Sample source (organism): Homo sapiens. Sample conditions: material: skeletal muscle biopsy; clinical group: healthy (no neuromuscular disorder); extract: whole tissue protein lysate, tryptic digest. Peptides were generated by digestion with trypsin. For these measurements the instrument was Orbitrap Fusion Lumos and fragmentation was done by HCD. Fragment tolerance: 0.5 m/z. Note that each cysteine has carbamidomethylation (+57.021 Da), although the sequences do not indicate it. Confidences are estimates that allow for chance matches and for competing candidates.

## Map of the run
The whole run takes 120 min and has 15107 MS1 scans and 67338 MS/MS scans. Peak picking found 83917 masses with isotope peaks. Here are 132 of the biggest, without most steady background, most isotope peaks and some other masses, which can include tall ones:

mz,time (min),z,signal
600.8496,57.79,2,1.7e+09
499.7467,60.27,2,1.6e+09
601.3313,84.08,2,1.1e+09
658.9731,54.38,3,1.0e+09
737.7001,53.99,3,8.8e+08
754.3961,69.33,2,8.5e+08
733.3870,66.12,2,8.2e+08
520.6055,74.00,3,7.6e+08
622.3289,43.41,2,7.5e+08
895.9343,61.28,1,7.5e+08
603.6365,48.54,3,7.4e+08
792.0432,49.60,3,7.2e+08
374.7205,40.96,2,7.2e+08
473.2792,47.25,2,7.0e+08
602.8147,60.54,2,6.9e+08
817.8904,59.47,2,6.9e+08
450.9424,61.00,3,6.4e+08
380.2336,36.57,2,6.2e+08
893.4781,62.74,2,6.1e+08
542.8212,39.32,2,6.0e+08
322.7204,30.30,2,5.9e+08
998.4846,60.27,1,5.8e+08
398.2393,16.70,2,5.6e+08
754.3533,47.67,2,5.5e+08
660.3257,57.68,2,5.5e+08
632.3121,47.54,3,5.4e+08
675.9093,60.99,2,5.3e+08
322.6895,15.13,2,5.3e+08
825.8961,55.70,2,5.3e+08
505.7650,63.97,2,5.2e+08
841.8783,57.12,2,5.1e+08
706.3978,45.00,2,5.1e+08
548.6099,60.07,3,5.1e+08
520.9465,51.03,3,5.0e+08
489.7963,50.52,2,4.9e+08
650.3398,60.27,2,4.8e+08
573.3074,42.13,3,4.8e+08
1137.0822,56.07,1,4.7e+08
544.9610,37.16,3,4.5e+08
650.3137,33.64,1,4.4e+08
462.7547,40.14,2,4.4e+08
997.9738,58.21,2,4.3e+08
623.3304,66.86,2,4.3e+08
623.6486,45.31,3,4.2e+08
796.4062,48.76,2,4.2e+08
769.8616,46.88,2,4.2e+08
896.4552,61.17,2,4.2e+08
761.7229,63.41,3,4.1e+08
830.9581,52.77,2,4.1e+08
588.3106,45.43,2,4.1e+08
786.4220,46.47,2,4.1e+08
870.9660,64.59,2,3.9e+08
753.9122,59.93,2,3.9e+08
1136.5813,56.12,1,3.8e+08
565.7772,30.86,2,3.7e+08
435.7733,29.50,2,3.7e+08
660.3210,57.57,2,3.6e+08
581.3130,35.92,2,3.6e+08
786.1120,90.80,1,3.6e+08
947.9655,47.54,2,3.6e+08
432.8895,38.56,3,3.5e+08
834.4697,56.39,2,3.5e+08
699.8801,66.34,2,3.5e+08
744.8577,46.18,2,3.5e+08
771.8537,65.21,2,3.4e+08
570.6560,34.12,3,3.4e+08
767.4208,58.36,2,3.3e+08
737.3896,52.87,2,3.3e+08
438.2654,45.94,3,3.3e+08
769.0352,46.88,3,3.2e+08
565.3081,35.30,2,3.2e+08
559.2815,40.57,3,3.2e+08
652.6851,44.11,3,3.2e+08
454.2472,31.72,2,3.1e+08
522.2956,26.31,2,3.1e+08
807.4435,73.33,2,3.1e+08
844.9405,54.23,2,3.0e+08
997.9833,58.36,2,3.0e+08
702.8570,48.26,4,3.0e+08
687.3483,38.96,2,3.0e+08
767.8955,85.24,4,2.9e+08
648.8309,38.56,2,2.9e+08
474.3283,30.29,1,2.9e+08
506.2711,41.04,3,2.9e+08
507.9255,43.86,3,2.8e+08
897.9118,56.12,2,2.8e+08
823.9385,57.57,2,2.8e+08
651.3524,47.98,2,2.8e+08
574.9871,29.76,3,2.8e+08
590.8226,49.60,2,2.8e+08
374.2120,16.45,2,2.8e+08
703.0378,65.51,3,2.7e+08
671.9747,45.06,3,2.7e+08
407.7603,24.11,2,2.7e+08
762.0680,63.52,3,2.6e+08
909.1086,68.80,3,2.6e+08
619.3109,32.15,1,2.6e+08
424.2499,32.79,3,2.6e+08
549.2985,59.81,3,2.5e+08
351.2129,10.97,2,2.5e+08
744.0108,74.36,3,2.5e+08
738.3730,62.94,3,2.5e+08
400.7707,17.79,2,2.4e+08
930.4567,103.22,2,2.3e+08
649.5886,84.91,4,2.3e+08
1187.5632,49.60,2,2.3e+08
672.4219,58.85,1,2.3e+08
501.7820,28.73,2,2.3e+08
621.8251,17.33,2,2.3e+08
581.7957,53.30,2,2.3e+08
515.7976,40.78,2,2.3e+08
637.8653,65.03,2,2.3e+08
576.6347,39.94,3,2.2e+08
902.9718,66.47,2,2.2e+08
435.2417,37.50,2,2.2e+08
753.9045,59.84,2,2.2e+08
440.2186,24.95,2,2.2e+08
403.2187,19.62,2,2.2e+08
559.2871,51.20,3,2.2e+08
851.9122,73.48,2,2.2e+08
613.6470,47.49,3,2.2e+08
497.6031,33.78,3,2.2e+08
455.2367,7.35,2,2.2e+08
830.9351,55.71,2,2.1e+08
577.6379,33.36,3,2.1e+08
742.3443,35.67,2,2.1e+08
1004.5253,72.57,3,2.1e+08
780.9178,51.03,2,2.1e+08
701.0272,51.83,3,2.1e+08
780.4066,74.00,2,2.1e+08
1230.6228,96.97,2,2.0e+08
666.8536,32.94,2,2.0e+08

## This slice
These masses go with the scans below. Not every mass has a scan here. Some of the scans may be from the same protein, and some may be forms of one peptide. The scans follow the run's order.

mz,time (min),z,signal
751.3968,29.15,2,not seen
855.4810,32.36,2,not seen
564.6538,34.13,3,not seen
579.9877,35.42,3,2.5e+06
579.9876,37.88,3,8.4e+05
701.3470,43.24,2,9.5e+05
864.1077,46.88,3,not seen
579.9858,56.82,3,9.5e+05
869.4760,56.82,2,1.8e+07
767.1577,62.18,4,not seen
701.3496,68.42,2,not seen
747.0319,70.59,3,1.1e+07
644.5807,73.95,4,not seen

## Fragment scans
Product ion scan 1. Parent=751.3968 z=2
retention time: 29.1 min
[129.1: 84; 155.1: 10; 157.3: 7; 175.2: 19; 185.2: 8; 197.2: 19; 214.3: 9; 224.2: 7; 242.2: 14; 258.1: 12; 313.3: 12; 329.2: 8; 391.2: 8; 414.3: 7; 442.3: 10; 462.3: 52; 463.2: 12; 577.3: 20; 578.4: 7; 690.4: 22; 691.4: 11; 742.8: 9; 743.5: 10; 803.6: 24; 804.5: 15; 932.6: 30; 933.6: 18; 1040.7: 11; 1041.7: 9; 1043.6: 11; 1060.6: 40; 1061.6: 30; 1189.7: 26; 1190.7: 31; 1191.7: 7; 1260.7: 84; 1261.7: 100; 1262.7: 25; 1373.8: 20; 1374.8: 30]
Proposed peptide: KIAEQELLDASER, probability 99%
Protein: Myosin-1 (MYH1, P12882) (or a close relative)
Assigned peaks: 175.2 -> y1, 391.2 -> y3, 462.3 -> y4, 577.3 -> y5, 690.4 -> y6, 803.6 -> y7, 932.6 -> y8, 1060.6 -> y9, 1189.7 -> y10, 1260.7 -> y11, 1373.8 -> y12, 242.2 -> b2, 313.3 -> b3, 442.3 -> b4, 1040.7 -> b9, 157.3 -> y1-H2O, 1043.6 -> y9-NH3, 224.2 -> b2-H2O, 214.3 -> a2, 414.3 -> a4, 742.8 -> parent-H2O++, 463.2 -> y4 M+1, 578.4 -> y5 M+1, 691.4 -> y6 M+1, 804.5 -> y7 M+1, 933.6 -> y8 M+1, 1041.7 -> b9 M+1, 1061.6 -> y9 M+1

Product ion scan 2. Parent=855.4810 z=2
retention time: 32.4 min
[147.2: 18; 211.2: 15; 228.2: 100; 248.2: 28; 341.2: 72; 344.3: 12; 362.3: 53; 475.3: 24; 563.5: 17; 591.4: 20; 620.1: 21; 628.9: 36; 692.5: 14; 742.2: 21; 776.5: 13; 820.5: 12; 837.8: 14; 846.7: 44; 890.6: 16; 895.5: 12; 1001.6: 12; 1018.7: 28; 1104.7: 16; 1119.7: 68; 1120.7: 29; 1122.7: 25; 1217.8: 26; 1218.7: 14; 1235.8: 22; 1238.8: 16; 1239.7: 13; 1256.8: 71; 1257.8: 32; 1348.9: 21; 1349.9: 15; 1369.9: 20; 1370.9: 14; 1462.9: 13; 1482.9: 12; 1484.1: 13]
Proposed peptide: VQLLHTQNTSLINTK, probability 99%
Protein: Myosin-1 (MYH1, P12882) (or a close relative)
Assigned peaks: 147.2 -> y1, 248.2 -> y2, 362.3 -> y3, 475.3 -> y4, 776.5 -> y7, 890.6 -> y8, 1018.7 -> y9, 1119.7 -> y10, 1256.8 -> y11, 628.9 -> y11++, 1369.9 -> y12, 1482.9 -> y13, 742.2 -> y13++, 228.2 -> b2, 341.2 -> b3, 591.4 -> b5, 692.5 -> b6, 820.5 -> b7, 1122.7 -> b10, 1235.8 -> b11, 1348.9 -> b12, 1462.9 -> b13, 344.3 -> y3-H2O, 1001.6 -> y9-NH3, 1238.8 -> y11-H2O, 620.1 -> y11-H2O++, 211.2 -> b2-NH3, 1104.7 -> b10-H2O, 1217.8 -> b11-H2O, 563.5 -> a5, 846.7 -> parent-H2O++, 1120.7 -> y10 M+1, 1257.8 -> y11 M+1, 1349.9 -> b12 M+1, 1370.9 -> y12 M+1, 1484.1 -> y13 M+1

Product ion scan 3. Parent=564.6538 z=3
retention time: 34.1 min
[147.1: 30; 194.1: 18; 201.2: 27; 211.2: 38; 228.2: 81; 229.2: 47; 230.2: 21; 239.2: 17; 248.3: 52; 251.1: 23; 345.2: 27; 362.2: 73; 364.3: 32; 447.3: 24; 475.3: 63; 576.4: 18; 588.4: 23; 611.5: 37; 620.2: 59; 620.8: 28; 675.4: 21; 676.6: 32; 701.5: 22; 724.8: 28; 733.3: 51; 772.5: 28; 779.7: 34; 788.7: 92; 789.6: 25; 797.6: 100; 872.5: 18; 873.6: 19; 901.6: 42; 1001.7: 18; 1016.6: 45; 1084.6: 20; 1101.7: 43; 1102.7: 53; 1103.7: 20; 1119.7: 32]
Relative to scan 2, the neutral mass is about 18.01 Da lighter. Shared peaks include scan 2's b2, y1, y2, y3 and y4. Shifted by that mass, divided by the ion's charge: that scan's y10 to 1101.7, y11++ to 620.2, y13++ to 733.3.
Proposed peptide: VQLLHT[Dehydrated]QNTSLINTK, probability 70%; alternatively VQLLHTQNT[Dehydrated]SLINTK, probability 15%
Protein: Myosin-1 (MYH1, P12882) (or a close relative)
Assigned peaks, taking the likeliest candidate: 147.1 -> y1, 248.3 -> y2, 362.2 -> y3, 475.3 -> y4, 588.4 -> y5, 675.4 -> y6, 1101.7 -> y10, 620.2 -> y11++, 676.6 -> y12++, 733.3 -> y13++, 228.2 -> b2, 345.2 -> y3-NH3, 872.5 -> y8-H2O, 873.6 -> y8-NH3, 1084.6 -> y10-NH3, 211.2 -> b2-NH3

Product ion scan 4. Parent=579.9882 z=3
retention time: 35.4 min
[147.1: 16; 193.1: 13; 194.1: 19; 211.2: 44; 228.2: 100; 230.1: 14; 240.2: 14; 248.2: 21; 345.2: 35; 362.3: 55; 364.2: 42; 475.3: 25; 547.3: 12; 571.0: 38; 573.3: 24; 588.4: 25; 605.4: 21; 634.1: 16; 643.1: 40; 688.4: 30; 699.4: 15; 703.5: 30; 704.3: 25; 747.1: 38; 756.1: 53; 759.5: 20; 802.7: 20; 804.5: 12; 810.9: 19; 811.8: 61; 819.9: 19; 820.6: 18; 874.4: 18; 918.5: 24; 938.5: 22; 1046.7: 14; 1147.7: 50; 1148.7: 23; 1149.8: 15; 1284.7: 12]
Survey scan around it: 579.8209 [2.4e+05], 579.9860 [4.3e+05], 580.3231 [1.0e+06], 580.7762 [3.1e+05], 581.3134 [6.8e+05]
Against scan 2, this peptide measures about 28.00 Da heavier. Shared peaks include scan 2's b2, y1, y2, y3 and y4. Shifted by that mass: that scan's y7 to 804.5, y8 to 918.5, y9 to 1046.7, y10 to 1147.7, y11 to 1284.7.
Proposed peptide: VQLLHTQNTS[Formyl]LINTK, probability 85%; alternatively VQLLHTQNT[Formyl]SLINTK, probability 5%
Protein: Myosin-1 (MYH1, P12882) (or a close relative)
Assigned peaks, taking the likeliest candidate: 147.1 -> y1, 248.2 -> y2, 362.3 -> y3, 475.3 -> y4, 588.4 -> y5, 703.5 -> y6, 804.5 -> y7, 918.5 -> y8, 1046.7 -> y9, 1147.7 -> y10, 1284.7 -> y11, 643.1 -> y11++, 699.4 -> y12++, 756.1 -> y13++, 819.9 -> y14++, 547.3 -> y14+++, 228.2 -> b2, 230.1 -> y2-H2O, 634.1 -> y11-H2O++, 747.1 -> y13-H2O++, 211.2 -> b2-NH3, 573.3 -> b5-H2O, 1148.7 -> y10 M+1

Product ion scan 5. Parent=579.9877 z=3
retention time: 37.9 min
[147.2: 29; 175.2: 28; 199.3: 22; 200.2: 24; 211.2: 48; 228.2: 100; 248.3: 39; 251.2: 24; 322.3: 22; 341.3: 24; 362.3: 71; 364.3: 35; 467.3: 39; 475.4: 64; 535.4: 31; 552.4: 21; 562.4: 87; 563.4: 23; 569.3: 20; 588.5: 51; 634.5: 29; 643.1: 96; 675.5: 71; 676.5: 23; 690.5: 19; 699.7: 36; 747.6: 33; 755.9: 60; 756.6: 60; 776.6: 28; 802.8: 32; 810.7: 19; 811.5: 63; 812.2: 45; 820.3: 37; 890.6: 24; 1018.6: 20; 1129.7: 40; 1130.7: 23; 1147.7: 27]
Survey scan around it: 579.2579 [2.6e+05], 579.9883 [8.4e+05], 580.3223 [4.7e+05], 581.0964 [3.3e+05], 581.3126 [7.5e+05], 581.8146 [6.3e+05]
Same precursor as scan 4, but 2 min later. A modification may sit on another residue here, which would move the fragments between the two sites. Shared peaks include that scan's y3, y4, y5, y10, y11++, y12++, y13++ and y14++.
Proposed peptide: VQLLHT[Formyl]QNTSLINTK, probability 85%
Protein: Myosin-1 (MYH1, P12882) (or a close relative)
Assigned peaks: 147.2 -> y1, 248.3 -> y2, 362.3 -> y3, 475.4 -> y4, 588.5 -> y5, 675.5 -> y6, 776.6 -> y7, 890.6 -> y8, 1018.6 -> y9, 1147.7 -> y10, 643.1 -> y11++, 699.7 -> y12++, 755.9 -> y13++, 820.3 -> y14++, 228.2 -> b2, 341.3 -> b3, 690.5 -> y12-H2O++, 211.2 -> b2-NH3, 200.2 -> a2, 676.5 -> y6 M+1

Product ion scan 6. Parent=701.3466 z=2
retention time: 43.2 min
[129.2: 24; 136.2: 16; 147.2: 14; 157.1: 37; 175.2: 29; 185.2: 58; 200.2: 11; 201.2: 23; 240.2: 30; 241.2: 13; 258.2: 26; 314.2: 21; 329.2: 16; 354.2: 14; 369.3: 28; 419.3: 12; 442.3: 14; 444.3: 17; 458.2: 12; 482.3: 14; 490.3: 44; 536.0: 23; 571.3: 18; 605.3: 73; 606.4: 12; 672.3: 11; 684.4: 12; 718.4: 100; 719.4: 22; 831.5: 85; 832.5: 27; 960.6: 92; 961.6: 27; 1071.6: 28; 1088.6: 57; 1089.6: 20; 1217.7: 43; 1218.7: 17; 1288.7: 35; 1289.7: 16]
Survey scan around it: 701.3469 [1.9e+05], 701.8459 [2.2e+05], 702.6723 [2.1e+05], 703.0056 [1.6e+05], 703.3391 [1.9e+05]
Proposed peptide: IAEQELLDAS[Formyl]ER, probability 85%
Protein: Myosin-1 (MYH1, P12882) (or a close relative)
Assigned peaks: 175.2 -> y1, 419.3 -> y3, 490.3 -> y4, 605.3 -> y5, 718.4 -> y6, 831.5 -> y7, 960.6 -> y8, 1088.6 -> y9, 1217.7 -> y10, 1288.7 -> y11, 185.2 -> b2, 314.2 -> b3, 442.3 -> b4, 571.3 -> b5, 684.4 -> b6, 1071.6 -> y9-NH3, 536.0 -> y9-H2O++, 157.1 -> a2 or y1-H2O, 606.4 -> y5 M+1, 719.4 -> y6 M+1, 832.5 -> y7 M+1, 961.6 -> y8 M+1, 1089.6 -> y9 M+1, 1218.7 -> y10 M+1, 1289.7 -> y11 M+1

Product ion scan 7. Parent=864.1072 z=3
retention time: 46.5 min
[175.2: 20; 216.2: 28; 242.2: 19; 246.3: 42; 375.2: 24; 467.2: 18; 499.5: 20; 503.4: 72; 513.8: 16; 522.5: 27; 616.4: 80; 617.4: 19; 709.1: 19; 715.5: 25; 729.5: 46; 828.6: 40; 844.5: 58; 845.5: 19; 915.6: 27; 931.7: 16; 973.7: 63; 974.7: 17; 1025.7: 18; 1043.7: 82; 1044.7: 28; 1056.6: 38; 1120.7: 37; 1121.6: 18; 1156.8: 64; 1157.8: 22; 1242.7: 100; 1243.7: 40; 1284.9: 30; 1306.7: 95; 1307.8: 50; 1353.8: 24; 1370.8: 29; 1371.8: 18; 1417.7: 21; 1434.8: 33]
Proposed peptide: KKLETDISQIQGEM[Oxidation]EDIIQEAR, probability 99%
Protein: Myosin-1 (MYH1, P12882)
Assigned peaks: 175.2 -> y1, 246.3 -> y2, 375.2 -> y3, 503.4 -> y4, 616.4 -> y5, 729.5 -> y6, 844.5 -> y7, 973.7 -> y8, 1120.7 -> y9, 1306.7 -> y11, 1434.8 -> y12, 499.5 -> b4, 715.5 -> b6, 828.6 -> b7, 915.6 -> b8, 1043.7 -> b9, 522.5 -> b9++, 1156.8 -> b10, 1284.9 -> b11, 931.7 -> b16++, 1417.7 -> y12-NH3, 709.1 -> y12-H2O++, 1025.7 -> b9-H2O, 617.4 -> y5 M+1, 845.5 -> y7 M+1, 974.7 -> y8 M+1, 1121.6 -> y9 M+1, 1157.8 -> b10 M+1, 1307.8 -> y11 M+1

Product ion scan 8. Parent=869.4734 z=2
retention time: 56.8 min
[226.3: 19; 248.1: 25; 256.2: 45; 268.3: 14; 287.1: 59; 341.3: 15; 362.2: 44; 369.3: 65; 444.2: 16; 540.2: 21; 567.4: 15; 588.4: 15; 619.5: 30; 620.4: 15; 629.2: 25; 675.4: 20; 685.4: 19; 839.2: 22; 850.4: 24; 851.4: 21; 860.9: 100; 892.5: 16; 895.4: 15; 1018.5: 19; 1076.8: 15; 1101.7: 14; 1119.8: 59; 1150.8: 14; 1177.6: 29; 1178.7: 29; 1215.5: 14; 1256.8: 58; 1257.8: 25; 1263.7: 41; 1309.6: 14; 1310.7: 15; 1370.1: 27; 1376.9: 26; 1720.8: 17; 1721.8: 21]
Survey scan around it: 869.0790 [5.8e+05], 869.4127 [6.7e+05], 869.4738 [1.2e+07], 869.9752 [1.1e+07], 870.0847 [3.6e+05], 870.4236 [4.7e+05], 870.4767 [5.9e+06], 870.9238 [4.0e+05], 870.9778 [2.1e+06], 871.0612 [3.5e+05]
Same neutral mass as scan 5, at another charge, but 19 min later. A modification may sit on another residue here, which would move the fragments between the two sites. The peaks in common include that scan's y2, y3, y5, y6 and y9.
Proposed peptide: [Formyl]-VQLLHTQNTSLINTK, probability 85%
Protein: Myosin-1 (MYH1, P12882) (or a close relative)
Assigned peaks: 248.1 -> y2, 362.2 -> y3, 588.4 -> y5, 675.4 -> y6, 1018.5 -> y9, 1119.8 -> y10, 1256.8 -> y11, 629.2 -> y11++, 1370.1 -> y12, 685.4 -> y12++, 256.2 -> b2, 369.3 -> b3, 619.5 -> b5, 1150.8 -> b10, 1263.7 -> b11, 1376.9 -> b12, 1101.7 -> y10-H2O, 341.3 -> a3, 860.9 -> parent-H2O++, 620.4 -> b5 M+1, 1257.8 -> y11 M+1

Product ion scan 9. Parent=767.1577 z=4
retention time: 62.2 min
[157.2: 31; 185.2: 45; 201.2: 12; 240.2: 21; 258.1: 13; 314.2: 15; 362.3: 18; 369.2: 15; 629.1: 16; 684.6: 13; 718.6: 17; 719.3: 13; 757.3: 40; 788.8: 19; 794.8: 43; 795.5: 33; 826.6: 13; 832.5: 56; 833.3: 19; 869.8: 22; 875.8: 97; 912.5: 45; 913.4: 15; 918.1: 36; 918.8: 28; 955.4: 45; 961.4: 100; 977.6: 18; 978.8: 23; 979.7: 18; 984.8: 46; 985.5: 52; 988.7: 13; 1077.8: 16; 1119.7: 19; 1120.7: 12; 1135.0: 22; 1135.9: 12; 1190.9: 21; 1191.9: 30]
Proposed peptide: IAEQELLDASERVQLLHTQ[Deamidated]NTSLINTK, probability 25%; alternatively IAEQELLDASERVQ[Deamidated]LLHTQNTSLINTK, probability 20%; alternatively IAEQELLDASERVQLLHTQN[Deamidated]TSLINTK, probability 20%; alternatively IAEQELLDASER[Deamidated]VQLLHTQNTSLINTK, probability 5%
Protein: Myosin-1 (MYH1, P12882) (or a close relative), if the peptide is right
Assigned peaks, taking the likeliest candidate: 362.3 -> y3, 1077.8 -> y19++, 1135.0 -> y20++, 757.3 -> y20+++, 1191.9 -> y21++, 794.8 -> y21+++, 832.5 -> y22+++, 875.8 -> y23+++, 918.1 -> y24+++, 961.4 -> y25+++, 984.8 -> y26+++, 185.2 -> b2, 314.2 -> b3, 912.5 -> b8, 157.2 -> a2, 913.4 -> b8 M+1

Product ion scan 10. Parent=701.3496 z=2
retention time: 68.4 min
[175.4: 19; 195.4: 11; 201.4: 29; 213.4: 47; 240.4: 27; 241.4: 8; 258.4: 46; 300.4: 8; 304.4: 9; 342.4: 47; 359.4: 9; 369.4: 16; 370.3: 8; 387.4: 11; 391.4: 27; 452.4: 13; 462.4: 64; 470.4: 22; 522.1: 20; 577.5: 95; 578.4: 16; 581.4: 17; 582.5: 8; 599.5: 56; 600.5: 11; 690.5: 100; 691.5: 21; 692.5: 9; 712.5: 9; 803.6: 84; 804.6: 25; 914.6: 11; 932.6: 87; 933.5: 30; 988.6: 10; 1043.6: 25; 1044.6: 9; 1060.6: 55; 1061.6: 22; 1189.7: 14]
Relative to scan 1, this peptide measures about 100.09 Da lighter. The peaks in common include that scan's y3, y4, y5, y6, y7, y8, y9 and y10. Moved by the same mass: that scan's b3 to 213.4 (b2 here), b4 to 342.4 (b3 here).
Proposed peptide: [Formyl]-IAEQELLDASER, probability 85%
Protein: Myosin-1 (MYH1, P12882) (or a close relative)
Assigned peaks: 175.4 -> y1, 304.4 -> y2, 391.4 -> y3, 462.4 -> y4, 577.5 -> y5, 690.5 -> y6, 803.6 -> y7, 932.6 -> y8, 1060.6 -> y9, 1189.7 -> y10, 213.4 -> b2, 342.4 -> b3, 470.4 -> b4, 599.5 -> b5, 712.5 -> b6, 914.6 -> y8-H2O, 1043.6 -> y9-NH3, 522.1 -> y9-H2O++, 195.4 -> b2-H2O, 452.4 -> b4-H2O, 581.4 -> b5-H2O, 578.4 -> y5 M+1, 600.5 -> b5 M+1, 691.5 -> y6 M+1, 804.6 -> y7 M+1, 933.5 -> y8 M+1, 1044.6 -> y9-NH3 M+1, 1061.6 -> y9 M+1

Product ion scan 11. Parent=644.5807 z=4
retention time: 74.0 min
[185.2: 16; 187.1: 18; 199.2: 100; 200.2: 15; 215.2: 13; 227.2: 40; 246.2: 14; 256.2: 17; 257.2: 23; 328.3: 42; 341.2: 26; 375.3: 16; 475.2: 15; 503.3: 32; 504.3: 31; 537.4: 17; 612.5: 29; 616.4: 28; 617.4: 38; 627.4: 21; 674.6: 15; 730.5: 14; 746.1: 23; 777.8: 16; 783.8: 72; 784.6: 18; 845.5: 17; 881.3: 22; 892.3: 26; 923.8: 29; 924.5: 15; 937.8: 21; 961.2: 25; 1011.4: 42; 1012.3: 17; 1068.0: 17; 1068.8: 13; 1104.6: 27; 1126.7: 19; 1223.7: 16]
Compared with scan 7, the neutral mass is about 15.01 Da lighter. Shared peaks include scan 7's y2 and y3. Shifted by that mass, divided by the ion's charge: scan 7's b16++ to 923.8.
Proposed peptide: KKLETDISQIQGEMEDIIQ[Deamidated]EAR, probability 65%; alternatively KKLETDISQIQGEMEDIIQEAR at M+1, probability 10%
Protein: Myosin-1 (MYH1, P12882), if the peptide is right
Assigned peaks, taking the likeliest candidate: 246.2 -> y2, 375.3 -> y3, 617.4 -> y5, 730.5 -> y6, 845.5 -> y7, 257.2 -> b2, 923.8 -> b16++, 777.8 -> b20+++

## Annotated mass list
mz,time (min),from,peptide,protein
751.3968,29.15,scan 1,KIAEQELLDASER,MYH1 (or a close relative)
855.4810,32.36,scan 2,VQLLHTQNTSLINTK,MYH1 (or a close relative)
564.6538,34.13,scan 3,VQLLHT[Dehydrated]QNTSLINTK (site uncertain),MYH1 (or a close relative)
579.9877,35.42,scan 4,VQLLHTQNTS[Formyl]LINTK (site uncertain),MYH1 (or a close relative)
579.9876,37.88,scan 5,VQLLHT[Formyl]QNTSLINTK,MYH1 (or a close relative)
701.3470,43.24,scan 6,IAEQELLDAS[Formyl]ER,MYH1 (or a close relative)
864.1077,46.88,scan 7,KKLETDISQIQGEM[Oxidation]EDIIQEAR,MYH1
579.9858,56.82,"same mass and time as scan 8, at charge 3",[Formyl]-VQLLHTQNTSLINTK,MYH1 (or a close relative)
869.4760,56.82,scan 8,[Formyl]-VQLLHTQNTSLINTK,MYH1 (or a close relative)
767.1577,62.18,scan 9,IAEQELLDASERVQLLHTQ[Deamidated]NTSLINTK (only a guess),"MYH1 (or a close relative), if the peptide is right"
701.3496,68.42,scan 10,[Formyl]-IAEQELLDASER,MYH1 (or a close relative)
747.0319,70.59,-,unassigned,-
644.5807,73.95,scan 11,KKLETDISQIQGEMEDIIQ[Deamidated]EAR (uncertain),"MYH1, if the peptide is right"

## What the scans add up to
- Scans 1, 2, 3, 4, 5, 6, 7, 8 and 10: 4 peptides of Myosin-1 (MYH1, P12882). These scans cover residues 1704-1753 of its 1939 residues. 3 of the peptides could also come from a close relative. Scans 9 and 11 may belong here too.